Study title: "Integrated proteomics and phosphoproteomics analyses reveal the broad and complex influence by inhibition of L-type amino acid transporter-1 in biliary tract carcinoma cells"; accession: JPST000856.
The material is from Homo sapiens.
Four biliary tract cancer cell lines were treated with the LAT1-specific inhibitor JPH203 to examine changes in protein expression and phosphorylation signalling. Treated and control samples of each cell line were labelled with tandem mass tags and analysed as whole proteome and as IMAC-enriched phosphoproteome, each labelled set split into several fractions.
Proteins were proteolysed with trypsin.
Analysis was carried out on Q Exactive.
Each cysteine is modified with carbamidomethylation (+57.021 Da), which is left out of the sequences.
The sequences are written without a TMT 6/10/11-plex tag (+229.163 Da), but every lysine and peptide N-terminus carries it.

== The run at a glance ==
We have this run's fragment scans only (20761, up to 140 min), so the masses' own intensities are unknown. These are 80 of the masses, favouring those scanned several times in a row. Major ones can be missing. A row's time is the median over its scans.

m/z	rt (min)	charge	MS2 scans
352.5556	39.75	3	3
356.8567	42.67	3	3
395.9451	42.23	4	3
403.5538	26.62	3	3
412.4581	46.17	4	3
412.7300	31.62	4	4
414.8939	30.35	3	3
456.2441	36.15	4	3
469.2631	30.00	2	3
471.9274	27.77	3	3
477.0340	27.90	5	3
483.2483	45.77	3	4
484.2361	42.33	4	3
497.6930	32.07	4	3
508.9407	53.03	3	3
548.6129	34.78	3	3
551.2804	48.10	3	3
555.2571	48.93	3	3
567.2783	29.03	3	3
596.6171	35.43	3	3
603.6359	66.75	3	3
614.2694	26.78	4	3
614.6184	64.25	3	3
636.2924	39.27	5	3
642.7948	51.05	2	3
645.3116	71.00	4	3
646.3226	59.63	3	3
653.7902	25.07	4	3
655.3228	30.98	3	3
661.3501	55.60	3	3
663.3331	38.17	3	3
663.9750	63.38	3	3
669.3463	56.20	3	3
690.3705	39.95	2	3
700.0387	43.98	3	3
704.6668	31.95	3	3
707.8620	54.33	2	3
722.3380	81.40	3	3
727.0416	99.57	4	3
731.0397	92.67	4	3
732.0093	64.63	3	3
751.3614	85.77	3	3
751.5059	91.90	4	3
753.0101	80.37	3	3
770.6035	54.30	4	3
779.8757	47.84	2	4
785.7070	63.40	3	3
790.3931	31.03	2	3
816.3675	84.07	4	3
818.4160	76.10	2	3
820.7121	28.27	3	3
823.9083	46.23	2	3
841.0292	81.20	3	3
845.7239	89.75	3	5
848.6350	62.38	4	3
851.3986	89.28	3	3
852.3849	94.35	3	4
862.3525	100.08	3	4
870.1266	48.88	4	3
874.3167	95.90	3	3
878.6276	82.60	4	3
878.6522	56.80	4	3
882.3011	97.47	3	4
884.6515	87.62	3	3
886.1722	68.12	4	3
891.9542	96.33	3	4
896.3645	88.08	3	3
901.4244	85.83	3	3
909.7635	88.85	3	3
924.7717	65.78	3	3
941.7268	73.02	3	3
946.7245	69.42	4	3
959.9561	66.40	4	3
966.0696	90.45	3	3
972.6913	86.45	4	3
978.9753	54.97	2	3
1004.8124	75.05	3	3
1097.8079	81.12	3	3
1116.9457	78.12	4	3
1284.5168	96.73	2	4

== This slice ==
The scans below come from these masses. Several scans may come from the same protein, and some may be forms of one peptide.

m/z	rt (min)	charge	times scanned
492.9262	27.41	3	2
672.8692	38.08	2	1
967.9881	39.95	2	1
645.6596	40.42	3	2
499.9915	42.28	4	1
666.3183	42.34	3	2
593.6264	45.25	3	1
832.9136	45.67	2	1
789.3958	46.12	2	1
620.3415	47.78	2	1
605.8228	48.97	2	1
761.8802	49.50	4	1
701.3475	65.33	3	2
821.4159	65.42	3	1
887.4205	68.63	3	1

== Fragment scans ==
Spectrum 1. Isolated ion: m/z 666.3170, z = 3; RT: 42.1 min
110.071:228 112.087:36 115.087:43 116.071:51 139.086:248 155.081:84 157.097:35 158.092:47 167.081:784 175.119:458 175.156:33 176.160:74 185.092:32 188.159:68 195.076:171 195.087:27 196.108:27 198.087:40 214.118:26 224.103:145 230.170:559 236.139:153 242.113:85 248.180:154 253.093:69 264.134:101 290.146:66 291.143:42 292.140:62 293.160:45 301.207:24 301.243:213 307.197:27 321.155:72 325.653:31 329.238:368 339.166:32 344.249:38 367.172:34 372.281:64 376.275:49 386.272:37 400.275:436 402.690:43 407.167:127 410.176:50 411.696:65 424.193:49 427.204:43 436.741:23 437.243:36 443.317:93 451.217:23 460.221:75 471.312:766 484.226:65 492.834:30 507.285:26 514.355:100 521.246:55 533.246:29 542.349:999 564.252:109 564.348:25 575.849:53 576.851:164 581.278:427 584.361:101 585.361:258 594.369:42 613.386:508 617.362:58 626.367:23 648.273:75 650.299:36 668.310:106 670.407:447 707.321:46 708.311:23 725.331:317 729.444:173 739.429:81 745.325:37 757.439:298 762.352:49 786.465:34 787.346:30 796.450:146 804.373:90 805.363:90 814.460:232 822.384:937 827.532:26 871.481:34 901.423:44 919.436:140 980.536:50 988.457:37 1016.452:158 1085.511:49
Peak labels:
175.119,y1 +R
290.146,y2 +D
427.204,y3 +H
484.226,y4 +G
581.278,y5 +P
291.143,y5++
668.310,y6 +S
725.331,y7 +G
822.384,y8 +P
411.696,y8++
919.436,y9 +P
460.221,y9++
329.238,b1 +V
400.275,b2 +A
471.312,b3 +A
542.349,b4 +A
613.386,b5 +A
670.407,b6 +G
757.439,b7 +S
814.460,b8 +G
158.092,y1-NH3
410.176,y3-NH3
564.252,y5-NH3
650.299,y6-H2O
325.653,y6-H2O++
707.321,y7-H2O
708.311,y7-NH3
804.373,y8-H2O
805.363,y8-NH3
402.690,y8-H2O++
901.423,y9-H2O
451.217,y9-H2O++
988.457,y10-H3PO4
1085.511,y11-H3PO4
739.429,b7-H2O
796.450,b8-H2O
980.536,b10-H3PO4
301.243,a1
372.281,a2
443.317,a3
514.355,a4
729.444,a7
786.465,a8
155.081,int. GP
157.097,int. SP-CO
167.081,int. SP-H2O
185.092,int. SP
195.087,int. GH
214.118,int. AAA
224.103,int. SGP-H2O
242.113,int. SGP
253.093,int. HD
292.140,int. PGH
339.166,int. PPGS
407.167,int. PGHD
533.246,int. PGSPGH
110.071,immonium H
112.087,immonium R-NH3
230.170,whole tag
Possible identities:
#1 VAAAAGSGPS(+79.97)PPGSPGHDR (confidence 99%)

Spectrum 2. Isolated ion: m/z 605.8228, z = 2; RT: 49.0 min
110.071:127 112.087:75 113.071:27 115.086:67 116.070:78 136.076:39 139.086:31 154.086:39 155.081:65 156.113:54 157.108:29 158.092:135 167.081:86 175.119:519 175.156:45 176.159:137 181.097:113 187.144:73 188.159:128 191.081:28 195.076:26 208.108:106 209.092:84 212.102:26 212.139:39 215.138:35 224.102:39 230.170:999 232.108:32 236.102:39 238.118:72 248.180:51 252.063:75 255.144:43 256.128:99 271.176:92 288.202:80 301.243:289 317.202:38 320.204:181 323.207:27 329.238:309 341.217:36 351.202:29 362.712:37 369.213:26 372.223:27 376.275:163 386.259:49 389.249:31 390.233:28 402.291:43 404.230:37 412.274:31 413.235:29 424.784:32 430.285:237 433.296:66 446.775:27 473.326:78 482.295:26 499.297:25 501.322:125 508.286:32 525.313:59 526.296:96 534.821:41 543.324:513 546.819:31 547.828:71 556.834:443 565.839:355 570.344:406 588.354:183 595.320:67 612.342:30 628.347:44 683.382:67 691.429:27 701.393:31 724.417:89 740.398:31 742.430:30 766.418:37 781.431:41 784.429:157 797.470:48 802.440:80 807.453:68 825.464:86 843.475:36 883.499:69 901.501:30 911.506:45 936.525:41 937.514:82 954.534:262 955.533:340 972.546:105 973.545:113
Peak labels:
175.119,y1 +R
288.202,y2 +L
389.249,y3 +T
543.324,y5 +PG
329.238,b1 +V
430.285,b2 +T
501.322,b3 +A
157.108,y1-H2O
158.092,y1-NH3
271.176,y2-NH3
372.223,y3-NH3
525.313,y5-H2O
526.296,y5-NH3
612.342,y6-H3PO4
683.382,y7-H3PO4
784.429,y8-H3PO4
412.274,b2-H2O
570.344,b4-H3PO4
724.417,b6-H3PO4
825.464,b7-H3PO4
301.243,a1
402.291,a2
473.326,a3
556.834,precursor-H3PO4++
238.118,int. PGT-H2O
256.128,int. PGT
369.213,int. PGTL
112.087,immonium R-NH3
230.170,whole tag
Possible identities:
#1 VTAS(+79.97)PGTLR (confidence 99%)

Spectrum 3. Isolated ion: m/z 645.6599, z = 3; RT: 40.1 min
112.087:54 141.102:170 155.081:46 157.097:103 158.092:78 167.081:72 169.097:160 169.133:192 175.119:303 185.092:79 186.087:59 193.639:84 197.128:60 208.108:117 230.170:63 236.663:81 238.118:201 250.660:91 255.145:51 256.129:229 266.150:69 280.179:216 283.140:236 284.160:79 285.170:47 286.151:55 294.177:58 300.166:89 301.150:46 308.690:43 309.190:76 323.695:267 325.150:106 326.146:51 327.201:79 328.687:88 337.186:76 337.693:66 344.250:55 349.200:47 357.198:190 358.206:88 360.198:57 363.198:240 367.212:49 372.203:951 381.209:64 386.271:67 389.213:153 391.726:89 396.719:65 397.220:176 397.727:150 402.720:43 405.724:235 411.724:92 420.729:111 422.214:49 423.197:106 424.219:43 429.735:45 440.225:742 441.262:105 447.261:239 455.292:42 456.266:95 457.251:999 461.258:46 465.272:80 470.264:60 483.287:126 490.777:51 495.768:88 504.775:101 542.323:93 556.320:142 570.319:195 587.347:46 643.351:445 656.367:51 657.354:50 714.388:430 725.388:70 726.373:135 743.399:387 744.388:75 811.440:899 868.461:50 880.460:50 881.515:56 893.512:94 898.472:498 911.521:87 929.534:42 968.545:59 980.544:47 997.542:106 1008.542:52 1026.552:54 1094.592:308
Peak labels:
175.119,y1 +R
360.198,y3 +GQ
457.251,y4 +P
556.320,y5 +V
643.351,y6 +S
714.388,y7 +A
811.440,y8 +P
898.472,y9 +S
997.542,y10 +V
1094.592,y11 +P
386.271,b1 +R
193.639,b1++
250.660,b2++ +N
587.347,b3 +S
294.177,b3++
337.693,b4++ +S
158.092,y1-NH3
286.151,y2-NH3
440.225,y4-NH3
397.220,y8-H2O++
880.460,y9-H2O
483.287,b2-NH3
570.319,b3-NH3
285.170,b3-H2O++
656.367,b4-H2O
657.354,b4-NH3
328.687,b4-H2O++
743.399,b5-H3PO4
372.203,b5-H3PO4++
420.729,b6-H3PO4++
470.264,b7-H3PO4++
1026.552,b8-H3PO4
141.102,int. PA-CO
155.081,int. PG
157.097,int. SP-CO
167.081,int. SP-H2O
169.097,int. PA
169.133,int. PV-CO
185.092,int. SP
186.087,int. GQ
197.128,int. PV
238.118,int. SPA-H2O
256.129,int. SPA
266.150,int. PVS-H2O
283.140,int. PGQ
284.160,int. PVS
112.087,immonium R-NH3
230.170,whole tag
Possible identities:
#1 RNSSS(+79.97)PVSPASVPGQR (confidence 85%)
#2 RNSS(+79.97)SPVSPASVPGQR (confidence 15%)
Positional isomers that this scan does not fully resolve.

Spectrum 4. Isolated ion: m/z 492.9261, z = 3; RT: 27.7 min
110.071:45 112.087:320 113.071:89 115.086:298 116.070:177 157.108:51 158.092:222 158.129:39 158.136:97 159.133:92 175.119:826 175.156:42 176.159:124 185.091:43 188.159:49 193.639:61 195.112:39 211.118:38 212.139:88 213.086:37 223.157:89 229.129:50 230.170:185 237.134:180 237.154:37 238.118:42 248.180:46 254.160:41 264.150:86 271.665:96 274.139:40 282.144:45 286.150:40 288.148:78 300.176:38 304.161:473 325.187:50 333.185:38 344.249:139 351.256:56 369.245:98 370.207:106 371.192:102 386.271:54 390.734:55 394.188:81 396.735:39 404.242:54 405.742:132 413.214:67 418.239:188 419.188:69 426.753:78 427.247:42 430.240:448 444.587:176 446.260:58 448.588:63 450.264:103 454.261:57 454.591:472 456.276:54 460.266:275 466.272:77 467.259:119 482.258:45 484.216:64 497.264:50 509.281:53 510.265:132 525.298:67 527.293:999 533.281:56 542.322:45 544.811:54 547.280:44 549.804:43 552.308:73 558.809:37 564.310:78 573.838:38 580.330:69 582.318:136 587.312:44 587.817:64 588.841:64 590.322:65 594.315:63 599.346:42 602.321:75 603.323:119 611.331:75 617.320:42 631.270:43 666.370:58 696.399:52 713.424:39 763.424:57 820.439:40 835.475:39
Peak labels:
175.119,y1 +R
333.185,y3 +SA
430.240,y4 +P
527.293,y5 +P
264.150,y5++
386.271,b1 +R
193.639,b1++
237.154,b2++ +S
157.108,y1-H2O
158.092,y1-NH3
229.129,y2-NH3
413.214,y4-NH3
509.281,y5-H2O
510.265,y5-NH3
666.370,y6-NH3
763.424,y7-NH3
820.439,y8-NH3
497.264,y10-H3PO4++
456.276,b2-NH3
542.322,b3-H3PO4
271.665,b3-H3PO4++
599.346,b4-H3PO4
300.176,b4-H3PO4++
696.399,b5-H3PO4
426.753,b6-H3PO4++
460.266,precursor-H3PO4+++
282.144,int. PPS
112.087,immonium R-NH3
230.170,whole tag
Possible identities:
#1 RSS(+79.97)GPRPPSAR (confidence 80%)
#2 RS(+79.97)SGPRPPSAR (confidence 20%)
Positional isomers that this scan does not fully resolve.

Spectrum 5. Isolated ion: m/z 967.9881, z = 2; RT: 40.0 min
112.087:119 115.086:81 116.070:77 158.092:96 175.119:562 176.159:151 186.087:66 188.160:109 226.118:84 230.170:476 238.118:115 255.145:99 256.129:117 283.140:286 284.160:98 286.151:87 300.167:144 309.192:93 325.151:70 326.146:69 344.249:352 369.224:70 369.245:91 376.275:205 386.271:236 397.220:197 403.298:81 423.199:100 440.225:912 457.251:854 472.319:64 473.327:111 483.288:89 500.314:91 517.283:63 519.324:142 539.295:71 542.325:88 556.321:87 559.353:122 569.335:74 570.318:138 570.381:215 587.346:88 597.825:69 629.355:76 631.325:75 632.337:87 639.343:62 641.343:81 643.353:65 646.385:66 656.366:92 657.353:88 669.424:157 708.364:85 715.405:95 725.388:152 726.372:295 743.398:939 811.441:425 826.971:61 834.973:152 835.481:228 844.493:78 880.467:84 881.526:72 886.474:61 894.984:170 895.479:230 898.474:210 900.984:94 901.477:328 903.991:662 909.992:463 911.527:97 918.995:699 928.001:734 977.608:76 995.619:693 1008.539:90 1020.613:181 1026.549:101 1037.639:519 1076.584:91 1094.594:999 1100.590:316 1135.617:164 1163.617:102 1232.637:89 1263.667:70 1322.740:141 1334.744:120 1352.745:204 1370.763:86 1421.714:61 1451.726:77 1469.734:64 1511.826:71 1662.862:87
Same neutral mass as scan 3, in a different charge state and at about the same time. Recurring here: that scan's b3, y1, y4, y5, y6, y8, y9 and y11.
Peak labels:
175.119,y1 +R
457.251,y4 +PGQ
556.321,y5 +V
643.353,y6 +S
811.441,y8 +PA
898.474,y9 +S
1094.594,y11 +PV
386.271,b1 +R
500.314,b2 +N
587.346,b3 +S
158.092,y1-NH3
286.151,y2-NH3
440.225,y4-NH3
539.295,y5-NH3
397.220,y8-H2O++
880.467,y9-H2O
1076.584,y11-H2O
1163.617,y12-H3PO4
1451.726,y15-H3PO4
483.288,b2-NH3
569.335,b3-H2O
570.318,b3-NH3
656.366,b4-H2O
657.353,b4-NH3
743.398,b5-H3PO4
1026.549,b8-H3PO4
597.825,b10-H3PO4++
641.343,b11-H3PO4++
1662.862,b15-H3PO4
472.319,a2
559.353,a3
918.995,precursor-H3PO4++
186.087,int. GQ
238.118,int. SPA-H2O
256.129,int. SPA
283.140,int. PGQ
284.160,int. PVS
112.087,immonium R-NH3
230.170,whole tag
Possible identities:
#1 RNSSS(+79.97)PVSPASVPGQR (confidence 98%)

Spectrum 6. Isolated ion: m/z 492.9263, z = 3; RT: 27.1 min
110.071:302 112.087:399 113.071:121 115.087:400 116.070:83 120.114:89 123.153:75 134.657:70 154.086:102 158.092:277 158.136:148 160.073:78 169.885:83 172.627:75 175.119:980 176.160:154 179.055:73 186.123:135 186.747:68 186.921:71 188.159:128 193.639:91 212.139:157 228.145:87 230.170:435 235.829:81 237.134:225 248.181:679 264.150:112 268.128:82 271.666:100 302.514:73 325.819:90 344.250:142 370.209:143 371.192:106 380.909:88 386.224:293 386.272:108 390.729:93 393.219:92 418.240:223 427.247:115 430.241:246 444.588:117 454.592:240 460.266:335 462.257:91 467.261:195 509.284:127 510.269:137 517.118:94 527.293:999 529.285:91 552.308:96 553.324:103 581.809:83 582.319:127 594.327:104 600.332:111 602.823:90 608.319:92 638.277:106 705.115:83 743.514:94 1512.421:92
Peak labels:
175.119,y1 +R
430.241,y4 +PSA
527.293,y5 +P
264.150,y5++
390.729,y7++ +PR
386.272,b1 +R
193.639,b1++
158.092,y1-NH3
228.145,y2-H2O
509.284,y5-H2O
510.269,y5-NH3
271.666,b3-H3PO4++
460.266,precursor-H3PO4+++
112.087,immonium R-NH3
230.170,whole tag
Possible identities:
#1 RS(+79.97)SGPRPPSAR (confidence 50%)
#2 RSS(+79.97)GPRPPSAR (confidence 50%)
Positional isomers that this scan does not fully resolve.

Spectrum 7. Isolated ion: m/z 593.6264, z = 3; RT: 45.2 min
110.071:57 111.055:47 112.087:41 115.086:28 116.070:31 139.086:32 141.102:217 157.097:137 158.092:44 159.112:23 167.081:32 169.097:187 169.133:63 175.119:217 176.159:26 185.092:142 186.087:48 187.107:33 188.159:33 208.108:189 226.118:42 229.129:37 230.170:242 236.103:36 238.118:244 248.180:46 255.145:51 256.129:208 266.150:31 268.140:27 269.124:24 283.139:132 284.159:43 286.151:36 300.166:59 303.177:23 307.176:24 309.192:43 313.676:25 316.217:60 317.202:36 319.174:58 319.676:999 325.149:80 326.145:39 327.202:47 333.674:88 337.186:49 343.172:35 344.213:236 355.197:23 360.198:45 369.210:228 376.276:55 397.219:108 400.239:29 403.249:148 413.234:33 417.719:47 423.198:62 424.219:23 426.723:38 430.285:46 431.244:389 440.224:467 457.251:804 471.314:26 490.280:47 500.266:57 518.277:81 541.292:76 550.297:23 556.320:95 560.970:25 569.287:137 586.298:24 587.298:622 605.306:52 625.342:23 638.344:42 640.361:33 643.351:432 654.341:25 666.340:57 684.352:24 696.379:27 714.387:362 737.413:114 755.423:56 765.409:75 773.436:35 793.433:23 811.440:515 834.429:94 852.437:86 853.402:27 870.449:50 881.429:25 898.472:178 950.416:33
Against scan 3, this peptide measures about 156.10 Da lighter. Recurring here: scan 3's y1, y3, y4, y5, y6, y7, y8 and y9. Shifted by that mass: scan 3's b3 to 431.244 (b2 here).
Peak labels:
175.119,y1 +R
303.177,y2 +Q
360.198,y3 +G
457.251,y4 +P
229.129,y4++
556.320,y5 +V
643.351,y6 +S
714.387,y7 +A
811.440,y8 +P
898.472,y9 +S
344.213,b1 +N
431.244,b2 +S
518.277,b3 +S
158.092,y1-NH3
286.151,y2-NH3
343.172,y3-NH3
440.224,y4-NH3
625.342,y6-H2O
696.379,y7-H2O
793.433,y8-H2O
397.219,y8-H2O++
413.234,b2-H2O
500.266,b3-H2O
587.298,b4-H3PO4
684.352,b5-H3PO4
870.449,b7-H3PO4
950.416,b7-H2O
316.217,a1
403.249,a2
490.280,a3
560.970,precursor-H3PO4+++
141.102,int. PA-CO
157.097,int. SP-CO
159.112,int. VS-CO
167.081,int. SP-H2O
169.097,int. PA
185.092,int. SP
186.087,int. GQ
187.107,int. VS
238.118,int. SPA-H2O
256.129,int. SPA
266.150,int. PVS-H2O
283.139,int. PGQ
284.159,int. PVS
355.197,int. VSPA
112.087,immonium R-NH3
230.170,whole tag
Possible identities:
#1 NSSS(+79.97)PVSPASVPGQR (confidence 90%)
#2 NSSSPVS(+79.97)PASVPGQR (confidence 10%)
Positional isomers that this scan does not fully resolve.

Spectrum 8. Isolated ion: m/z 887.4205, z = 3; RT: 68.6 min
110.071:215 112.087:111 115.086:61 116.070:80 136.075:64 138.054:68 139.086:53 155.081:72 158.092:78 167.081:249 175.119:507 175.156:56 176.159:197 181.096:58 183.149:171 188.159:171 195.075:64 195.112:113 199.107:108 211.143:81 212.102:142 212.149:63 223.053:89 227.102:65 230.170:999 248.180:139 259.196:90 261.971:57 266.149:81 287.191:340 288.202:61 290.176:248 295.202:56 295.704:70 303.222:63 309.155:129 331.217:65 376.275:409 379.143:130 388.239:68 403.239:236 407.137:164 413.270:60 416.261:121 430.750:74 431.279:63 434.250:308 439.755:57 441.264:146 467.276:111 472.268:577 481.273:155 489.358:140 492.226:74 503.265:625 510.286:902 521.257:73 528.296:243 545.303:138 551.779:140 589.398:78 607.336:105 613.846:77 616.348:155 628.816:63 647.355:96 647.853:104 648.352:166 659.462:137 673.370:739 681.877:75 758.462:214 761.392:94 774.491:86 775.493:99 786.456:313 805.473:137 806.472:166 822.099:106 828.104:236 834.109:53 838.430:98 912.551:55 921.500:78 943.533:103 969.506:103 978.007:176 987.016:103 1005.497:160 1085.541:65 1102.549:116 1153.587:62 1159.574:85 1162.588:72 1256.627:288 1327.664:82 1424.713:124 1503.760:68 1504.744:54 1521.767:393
Peak labels:
175.119,y1 +R
288.202,y2 +L
416.261,y3 +Q
545.303,y4 +E
1005.497,y8
1102.549,y9 +P
551.779,y9++
1159.574,y10 +G
1256.627,y11 +P
628.816,y11++
1327.664,y12 +A
1424.713,y13 +P
1521.767,y14 +P
761.392,y14++
287.191,b1 +G
441.264,b3 +PG
158.092,y1-NH3
1503.760,y14-H2O
1504.744,y14-NH3
978.007,y18-H3PO4++
510.286,b4-H3PO4
607.336,b5-H3PO4
430.750,b7-H3PO4++
521.257,b8-H3PO4++
259.196,a1
413.270,a3
266.149,int. PPA
112.087,immonium R-NH3
230.170,whole tag
Possible identities:
#1 GPGS(+79.97)PPRT(+79.97)PPAPGPPSFEEQLR (confidence 99%)

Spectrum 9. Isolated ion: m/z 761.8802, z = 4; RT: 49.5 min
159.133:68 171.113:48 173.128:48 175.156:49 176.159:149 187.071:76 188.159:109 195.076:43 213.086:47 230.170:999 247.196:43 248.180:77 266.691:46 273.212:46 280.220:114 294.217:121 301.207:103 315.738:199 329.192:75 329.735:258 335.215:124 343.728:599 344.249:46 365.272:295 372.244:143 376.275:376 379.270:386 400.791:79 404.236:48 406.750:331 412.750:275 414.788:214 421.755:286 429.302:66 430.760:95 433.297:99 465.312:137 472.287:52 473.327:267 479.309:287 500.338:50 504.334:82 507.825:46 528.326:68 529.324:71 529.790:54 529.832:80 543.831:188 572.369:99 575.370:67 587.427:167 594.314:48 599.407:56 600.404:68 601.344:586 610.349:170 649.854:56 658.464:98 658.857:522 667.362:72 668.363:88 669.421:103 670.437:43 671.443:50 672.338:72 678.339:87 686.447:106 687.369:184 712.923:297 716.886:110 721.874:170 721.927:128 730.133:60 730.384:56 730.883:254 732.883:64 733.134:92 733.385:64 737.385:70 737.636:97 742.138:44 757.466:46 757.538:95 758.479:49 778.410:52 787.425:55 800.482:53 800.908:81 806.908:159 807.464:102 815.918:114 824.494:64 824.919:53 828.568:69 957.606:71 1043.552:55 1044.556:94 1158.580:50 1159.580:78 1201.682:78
Peak labels:
376.275,y1 +K
266.691,y2++ +R
686.447,y4 +PG
343.728,y4++
430.760,y6++ +SS
587.427,b1 +K
294.217,b1++
658.464,b2 +A
329.735,b2++
757.538,b3 +V
379.270,b3++
828.568,b4 +A
414.788,b4++
957.606,b5 +E
479.309,b5++
543.831,b6++ +E
1201.682,b7 +D
601.344,b7++
658.857,b8++ +N(+0.98)
687.369,b9++ +G
730.883,b10++ +S
787.425,b11++ +I
572.369,y3-NH3
669.421,y4-NH3
335.215,y4-NH3++
421.755,y6-H2O++
529.790,y8-H3PO4++
594.314,y9-H3PO4++
815.918,y14-H3PO4++
649.854,b8-H2O++
721.874,b10-H2O++
737.385,precursor-H3PO4++++
171.113,int. AV
187.071,int. GE
230.170,whole tag
737.636,precursor-H3PO4++++ M+1
Possible identities:
#1 KAVAEEDN(+0.98)GSIGEET(+79.97)DSSPGRK (confidence 90%)

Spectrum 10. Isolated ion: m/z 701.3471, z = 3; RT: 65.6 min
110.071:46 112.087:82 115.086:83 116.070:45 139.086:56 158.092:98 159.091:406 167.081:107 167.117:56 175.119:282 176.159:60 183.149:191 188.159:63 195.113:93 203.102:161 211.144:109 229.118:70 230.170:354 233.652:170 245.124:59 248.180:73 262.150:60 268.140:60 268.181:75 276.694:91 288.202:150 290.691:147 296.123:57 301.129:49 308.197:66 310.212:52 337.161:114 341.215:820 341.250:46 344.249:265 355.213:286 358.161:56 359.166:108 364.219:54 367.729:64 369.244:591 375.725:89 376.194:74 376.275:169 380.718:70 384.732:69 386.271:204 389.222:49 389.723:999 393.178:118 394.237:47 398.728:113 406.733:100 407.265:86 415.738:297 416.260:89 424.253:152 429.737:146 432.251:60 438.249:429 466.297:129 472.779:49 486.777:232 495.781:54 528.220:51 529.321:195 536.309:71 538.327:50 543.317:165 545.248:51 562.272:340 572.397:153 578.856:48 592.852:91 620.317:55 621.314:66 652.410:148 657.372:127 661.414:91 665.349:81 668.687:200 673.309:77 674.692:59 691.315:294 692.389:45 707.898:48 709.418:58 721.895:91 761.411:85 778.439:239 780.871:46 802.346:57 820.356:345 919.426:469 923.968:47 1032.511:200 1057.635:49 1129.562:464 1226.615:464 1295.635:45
Peak labels:
175.119,y1 +R
262.150,y2 +S
376.194,y3 +N
562.272,y4 +W
691.315,y5 +E
820.356,y6 +E
919.426,y7 +V
1032.511,y8 +I
1129.562,y9 +P
1226.615,y10 +P
386.271,b1 +R
290.691,b3++ +PP
709.418,b4 +E
355.213,b4++
158.092,y1-NH3
245.124,y2-NH3
359.166,y3-NH3
545.248,y4-NH3
673.309,y5-H2O
802.346,y6-H2O
1295.635,y11-H3PO4
466.297,b2-NH3
233.652,b2-NH3++
692.389,b4-NH3
778.439,b5-H3PO4
389.723,b5-H3PO4++
438.249,b6-H3PO4++
486.777,b7-H3PO4++
543.317,b8-H3PO4++
592.852,b9-H3PO4++
657.372,b10-H3PO4++
721.895,b11-H3PO4++
668.687,precursor-H3PO4+++
167.117,int. PP-CO
183.149,int. PI-CO
195.113,int. PP
211.144,int. PI
229.118,int. VE
301.129,int. WN
308.197,int. PPI
310.212,int. PIV
358.161,int. VEE
407.265,int. PPIV
536.309,int. PPIVE
665.349,int. PPIVEE
112.087,immonium R-NH3
159.091,immonium W
230.170,whole tag
Possible identities:
#1 RPPES(+79.97)PPIVEEWNSR (confidence 99%)

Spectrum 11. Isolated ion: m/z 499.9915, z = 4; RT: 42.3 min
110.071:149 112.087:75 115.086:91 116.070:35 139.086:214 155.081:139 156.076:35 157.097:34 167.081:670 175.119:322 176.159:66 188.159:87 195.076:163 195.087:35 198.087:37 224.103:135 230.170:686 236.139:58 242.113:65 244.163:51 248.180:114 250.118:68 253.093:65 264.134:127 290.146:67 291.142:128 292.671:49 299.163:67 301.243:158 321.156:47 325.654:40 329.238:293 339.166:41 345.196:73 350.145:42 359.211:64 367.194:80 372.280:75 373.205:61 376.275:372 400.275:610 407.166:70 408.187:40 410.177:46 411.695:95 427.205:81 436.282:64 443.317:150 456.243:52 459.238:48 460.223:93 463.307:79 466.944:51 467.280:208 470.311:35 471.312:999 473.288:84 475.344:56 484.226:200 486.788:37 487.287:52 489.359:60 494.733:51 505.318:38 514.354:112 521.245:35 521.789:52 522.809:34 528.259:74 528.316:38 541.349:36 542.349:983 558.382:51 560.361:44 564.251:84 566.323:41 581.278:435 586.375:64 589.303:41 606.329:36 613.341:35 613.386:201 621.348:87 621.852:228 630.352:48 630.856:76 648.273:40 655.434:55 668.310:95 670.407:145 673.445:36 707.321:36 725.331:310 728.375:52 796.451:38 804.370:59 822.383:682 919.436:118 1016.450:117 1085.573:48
The same neutral mass as scan 1, at another charge and at about the same time. Recurring here: that scan's y5, y5++, y6, y7, y8, y8++, y9 and y9++.
Peak labels:
175.119,y1 +R
290.146,y2 +D
427.205,y3 +H
484.226,y4 +G
581.278,y5 +P
291.142,y5++
668.310,y6 +S
725.331,y7 +G
822.383,y8 +P
411.695,y8++
919.436,y9 +P
460.223,y9++
329.238,b1 +V
400.275,b2 +A
471.312,b3 +A
542.349,b4 +A
613.386,b5 +A
670.407,b6 +G
410.177,y3-NH3
564.251,y5-NH3
325.654,y6-H2O++
707.321,y7-H2O
804.370,y8-H2O
494.733,y10-H3PO4++
796.451,b8-H2O
301.243,a1
372.280,a2
443.317,a3
514.354,a4
155.081,int. GP
195.087,int. GH
224.103,int. SGP-H2O
242.113,int. SGP
253.093,int. HD
339.166,int. PPGS
407.166,int. PGHD
110.071,immonium H
112.087,immonium R-NH3
230.170,whole tag
Possible identities:
#1 VAAAAGSGPS(+79.97)PPGSPGHDR (confidence 98%)

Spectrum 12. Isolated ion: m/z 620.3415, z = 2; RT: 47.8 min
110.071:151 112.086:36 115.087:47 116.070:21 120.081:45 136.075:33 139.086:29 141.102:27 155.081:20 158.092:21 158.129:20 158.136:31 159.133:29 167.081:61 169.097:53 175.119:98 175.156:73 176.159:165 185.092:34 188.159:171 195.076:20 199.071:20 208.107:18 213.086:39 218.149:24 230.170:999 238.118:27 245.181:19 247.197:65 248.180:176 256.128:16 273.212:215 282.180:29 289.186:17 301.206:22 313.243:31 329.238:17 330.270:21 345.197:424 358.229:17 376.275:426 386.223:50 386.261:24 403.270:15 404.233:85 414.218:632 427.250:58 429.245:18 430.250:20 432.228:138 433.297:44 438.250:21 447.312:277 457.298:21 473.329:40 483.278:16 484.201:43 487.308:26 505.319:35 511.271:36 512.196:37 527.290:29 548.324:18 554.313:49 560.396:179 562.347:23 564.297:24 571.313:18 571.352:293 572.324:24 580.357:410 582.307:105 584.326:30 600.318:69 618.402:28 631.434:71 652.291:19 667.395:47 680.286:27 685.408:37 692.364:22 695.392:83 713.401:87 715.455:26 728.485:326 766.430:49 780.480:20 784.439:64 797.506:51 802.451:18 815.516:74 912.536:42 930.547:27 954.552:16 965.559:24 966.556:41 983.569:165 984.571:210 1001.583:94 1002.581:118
Peak labels:
376.275,y1 +K
447.312,y2 +A
560.396,y3 +L
631.434,y4 +A
728.485,y5 +P
345.197,b1 +D
512.196,b2 +S(+79.97)
680.286,b4 +PA
797.506,y6-H3PO4
414.218,b2-H3PO4
511.271,b3-H3PO4
582.307,b4-H3PO4
695.392,b5-H3PO4
766.430,b6-H3PO4
484.201,a2
652.291,a4
571.352,precursor-H3PO4++
282.180,int. PAL
230.170,whole tag
Possible identities:
#1 DS(+79.97)PALAK (confidence 99%)

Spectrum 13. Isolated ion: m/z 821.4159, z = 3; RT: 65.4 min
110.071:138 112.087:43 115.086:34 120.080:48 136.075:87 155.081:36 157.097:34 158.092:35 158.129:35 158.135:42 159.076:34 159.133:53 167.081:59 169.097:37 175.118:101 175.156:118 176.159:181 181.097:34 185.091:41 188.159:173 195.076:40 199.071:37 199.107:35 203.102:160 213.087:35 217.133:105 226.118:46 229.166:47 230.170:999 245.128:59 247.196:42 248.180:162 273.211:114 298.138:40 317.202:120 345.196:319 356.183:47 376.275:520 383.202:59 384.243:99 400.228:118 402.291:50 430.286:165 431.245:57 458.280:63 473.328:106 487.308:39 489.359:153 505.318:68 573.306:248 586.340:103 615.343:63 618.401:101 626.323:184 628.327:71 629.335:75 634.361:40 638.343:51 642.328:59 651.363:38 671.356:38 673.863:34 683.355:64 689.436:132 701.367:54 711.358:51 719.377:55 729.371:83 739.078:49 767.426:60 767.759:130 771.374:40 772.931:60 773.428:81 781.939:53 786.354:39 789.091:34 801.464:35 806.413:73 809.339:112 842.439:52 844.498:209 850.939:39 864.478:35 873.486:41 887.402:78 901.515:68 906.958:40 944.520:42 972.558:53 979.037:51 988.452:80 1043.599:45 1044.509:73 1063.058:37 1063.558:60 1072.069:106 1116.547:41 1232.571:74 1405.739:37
Peak labels:
376.275,y1 +K
489.359,y2 +I
618.401,y3 +E
689.436,y4 +A
345.196,b1 +D
458.280,b2 +I
573.306,b3 +D
887.402,b11++
901.515,y6-CH4SO
972.558,y7-CH4SO
642.328,b4-H3PO4
771.374,b5-H3PO4
629.335,b7-H3PO4++
317.202,a1
430.286,a2
230.170,whole tag
Possible identities:
#1 DIDS(+79.97)EKEAAM(+15.99)EAEIK (confidence 99%)

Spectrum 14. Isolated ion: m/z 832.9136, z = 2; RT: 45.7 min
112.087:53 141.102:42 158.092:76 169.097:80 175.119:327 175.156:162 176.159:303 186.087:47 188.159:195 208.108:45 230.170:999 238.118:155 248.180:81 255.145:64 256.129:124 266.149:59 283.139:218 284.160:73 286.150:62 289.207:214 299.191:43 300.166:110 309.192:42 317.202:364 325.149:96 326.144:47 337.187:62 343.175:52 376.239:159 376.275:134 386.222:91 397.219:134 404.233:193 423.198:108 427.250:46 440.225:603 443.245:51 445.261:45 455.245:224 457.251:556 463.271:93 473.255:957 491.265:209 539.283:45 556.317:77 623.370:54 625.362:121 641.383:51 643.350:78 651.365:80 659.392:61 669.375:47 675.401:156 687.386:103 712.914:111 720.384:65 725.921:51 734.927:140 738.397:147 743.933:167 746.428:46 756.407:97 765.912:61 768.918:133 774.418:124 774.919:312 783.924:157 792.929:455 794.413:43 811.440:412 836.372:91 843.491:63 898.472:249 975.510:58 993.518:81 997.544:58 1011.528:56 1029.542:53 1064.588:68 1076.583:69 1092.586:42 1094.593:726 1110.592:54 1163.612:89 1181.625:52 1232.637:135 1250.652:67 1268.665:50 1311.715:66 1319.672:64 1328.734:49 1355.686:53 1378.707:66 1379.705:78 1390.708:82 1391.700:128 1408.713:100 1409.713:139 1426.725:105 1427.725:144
Against scan 7, this peptide measures about 114.04 Da lighter. Recurring here: that scan's y1, y4, y5, y6, y8 and y9. Shifted by that mass: that scan's b2 to 317.202 (b1 here), b3 to 404.233 (b2 here).
Peak labels:
175.119,y1 +R
457.251,y4 +PGQ
556.317,y5 +V
643.350,y6 +S
811.440,y8 +PA
898.472,y9 +S
997.544,y10 +V
1094.593,y11 +P
317.202,b1 +S
404.233,b2 +S
158.092,y1-NH3
286.150,y2-NH3
343.175,y3-NH3
440.225,y4-NH3
794.413,y8-NH3
397.219,y8-H2O++
1076.583,y11-H2O
1163.612,y12-H3PO4
1250.652,y13-H3PO4
386.222,b2-H2O
473.255,b3-H3PO4
669.375,b5-H3PO4
756.407,b6-H3PO4
836.372,b6-H2O
1011.528,b9-H3PO4
1110.592,b10-H3PO4
289.207,a1
376.239,a2
783.924,precursor-H3PO4++
141.102,int. PA-CO
169.097,int. PA
186.087,int. GQ
238.118,int. SPA-H2O
256.129,int. SPA
266.149,int. PVS-H2O
283.139,int. PGQ
284.160,int. PVS
539.283,int. PVSPAS
112.087,immonium R-NH3
230.170,whole tag
Possible identities:
#1 SSS(+79.97)PVSPASVPGQR (confidence 95%)

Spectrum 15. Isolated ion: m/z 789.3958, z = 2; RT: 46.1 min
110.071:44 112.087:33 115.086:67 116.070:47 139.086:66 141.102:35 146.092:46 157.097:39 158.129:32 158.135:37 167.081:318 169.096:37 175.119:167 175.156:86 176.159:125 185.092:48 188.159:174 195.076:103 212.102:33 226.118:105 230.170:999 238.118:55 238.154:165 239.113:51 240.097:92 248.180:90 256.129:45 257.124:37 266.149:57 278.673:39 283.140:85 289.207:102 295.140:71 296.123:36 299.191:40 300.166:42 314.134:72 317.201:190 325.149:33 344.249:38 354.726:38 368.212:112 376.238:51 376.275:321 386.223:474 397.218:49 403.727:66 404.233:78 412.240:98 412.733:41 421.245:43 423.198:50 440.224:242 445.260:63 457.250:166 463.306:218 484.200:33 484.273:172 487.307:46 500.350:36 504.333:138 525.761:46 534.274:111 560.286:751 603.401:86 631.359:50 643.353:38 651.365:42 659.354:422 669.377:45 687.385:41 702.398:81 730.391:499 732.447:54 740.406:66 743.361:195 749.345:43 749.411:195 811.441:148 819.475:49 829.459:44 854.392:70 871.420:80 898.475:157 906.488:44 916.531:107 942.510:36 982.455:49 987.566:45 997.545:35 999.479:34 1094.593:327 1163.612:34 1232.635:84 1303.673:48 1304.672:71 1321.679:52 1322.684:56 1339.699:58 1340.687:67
Against scan 14, the neutral mass is about 87.04 Da lighter. The peaks in common include scan 14's b1, y1, y4, y6, y8, y9, y10 and y11.
Peak labels:
175.119,y1 +R
457.250,y4 +PGQ
643.353,y6 +SV
811.441,y8 +PA
898.475,y9 +S
997.545,y10 +V
1094.593,y11 +P
317.201,b1 +S
484.200,b2 +S(+79.97)
440.224,y4-NH3
397.218,y8-H2O++
1163.612,y12-H3PO4
386.223,b2-H3PO4
669.377,b5-H3PO4
749.345,b5-H2O
289.207,a1
740.406,precursor-H3PO4++
238.118,int. SPA-H2O
256.129,int. SPA
283.140,int. PGQ
112.087,immonium R-NH3
230.170,whole tag
Possible identities:
#1 SS(+79.97)PVSPASVPGQR (confidence 98%)

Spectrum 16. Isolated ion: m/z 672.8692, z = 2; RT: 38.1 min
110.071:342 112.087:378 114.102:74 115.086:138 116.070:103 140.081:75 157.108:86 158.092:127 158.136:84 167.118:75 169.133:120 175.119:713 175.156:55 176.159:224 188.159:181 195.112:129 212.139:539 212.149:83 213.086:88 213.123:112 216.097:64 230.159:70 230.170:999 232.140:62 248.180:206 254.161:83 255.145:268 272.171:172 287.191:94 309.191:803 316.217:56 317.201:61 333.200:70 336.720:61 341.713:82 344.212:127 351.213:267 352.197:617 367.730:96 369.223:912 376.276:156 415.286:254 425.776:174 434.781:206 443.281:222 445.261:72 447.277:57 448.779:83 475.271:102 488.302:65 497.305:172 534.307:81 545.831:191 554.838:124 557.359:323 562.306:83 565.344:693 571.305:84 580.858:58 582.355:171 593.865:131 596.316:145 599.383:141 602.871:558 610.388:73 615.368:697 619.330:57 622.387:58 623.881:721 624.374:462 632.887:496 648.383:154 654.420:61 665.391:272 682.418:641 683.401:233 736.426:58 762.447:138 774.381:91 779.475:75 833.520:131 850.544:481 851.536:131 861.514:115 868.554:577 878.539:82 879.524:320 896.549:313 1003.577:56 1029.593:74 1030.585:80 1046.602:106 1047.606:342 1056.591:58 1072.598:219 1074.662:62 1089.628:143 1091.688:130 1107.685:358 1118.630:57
Peak labels:
175.119,y1 +R
272.171,y2 +P
369.223,y3 +P
565.344,y5 +PV
287.191,b1 +G
344.212,b2 +G
443.281,b3 +V
599.383,b4 +R
157.108,y1-H2O
158.092,y1-NH3
254.161,y2-H2O
255.145,y2-NH3
351.213,y3-H2O
352.197,y3-NH3
648.383,y6-H3PO4
582.355,b4-NH3
682.418,b5-H3PO4
341.713,b5-H3PO4++
779.475,b6-H3PO4
878.539,b7-H3PO4
488.302,b8-H3PO4++
316.217,a2
415.286,a3
623.881,precursor-H3PO4++
112.087,immonium R-NH3
230.170,whole tag
Possible identities:
#1 GGVRT(+79.97)PVPPR (confidence 99%)

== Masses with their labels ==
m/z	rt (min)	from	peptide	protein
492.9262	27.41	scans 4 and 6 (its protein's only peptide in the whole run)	RSS(+79.97)GPRPPSAR (site uncertain)	UBXN2B (rests on one peptide)
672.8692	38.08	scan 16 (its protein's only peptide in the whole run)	GGVRT(+79.97)PVPPR	NUSAP1 (rests on one peptide)
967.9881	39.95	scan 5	RNSSS(+79.97)PVSPASVPGQR	IRF2BPL
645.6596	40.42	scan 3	RNSSS(+79.97)PVSPASVPGQR (site uncertain)	IRF2BPL
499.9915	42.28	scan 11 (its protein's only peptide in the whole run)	VAAAAGSGPS(+79.97)PPGSPGHDR	PI4K2A (rests on one peptide)
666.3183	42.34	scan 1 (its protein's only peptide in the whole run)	VAAAAGSGPS(+79.97)PPGSPGHDR	PI4K2A (rests on one peptide)
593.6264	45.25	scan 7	NSSS(+79.97)PVSPASVPGQR (site uncertain)	IRF2BPL
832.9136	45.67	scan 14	SSS(+79.97)PVSPASVPGQR	IRF2BPL
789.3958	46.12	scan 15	SS(+79.97)PVSPASVPGQR	IRF2BPL
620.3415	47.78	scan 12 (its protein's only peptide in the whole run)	DS(+79.97)PALAK	STIM1 (rests on one peptide)
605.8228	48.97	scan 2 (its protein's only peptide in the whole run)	VTAS(+79.97)PGTLR	SFSWAP (rests on one peptide)
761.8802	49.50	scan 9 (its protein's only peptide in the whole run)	KAVAEEDN(+0.98)GSIGEET(+79.97)DSSPGRK	STIM1 (rests on one peptide)
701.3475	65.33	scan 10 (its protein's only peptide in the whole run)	RPPES(+79.97)PPIVEEWNSR	RAMAC (or a close relative) (rests on one peptide)
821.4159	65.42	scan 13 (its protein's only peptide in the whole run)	DIDS(+79.97)EKEAAM(+15.99)EAEIK	TCERG1 (rests on one peptide)
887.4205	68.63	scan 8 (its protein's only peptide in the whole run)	GPGS(+79.97)PPRT(+79.97)PPAPGPPSFEEQLR	ANKRD13D (rests on one peptide)

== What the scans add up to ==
- Scans 3, 5, 7, 14 and 15: 4 peptides of Probable E3 ubiquitin-protein ligase IRF2BPL (IRF2BPL, Q9H1B7). These scans cover residues 655-670 of its 796 residues.
- Scans 9 and 12: 2 peptides of Stromal interaction molecule 1 (STIM1, Q13586). These scans cover residues 574-580 and 651-672 of its 685 residues.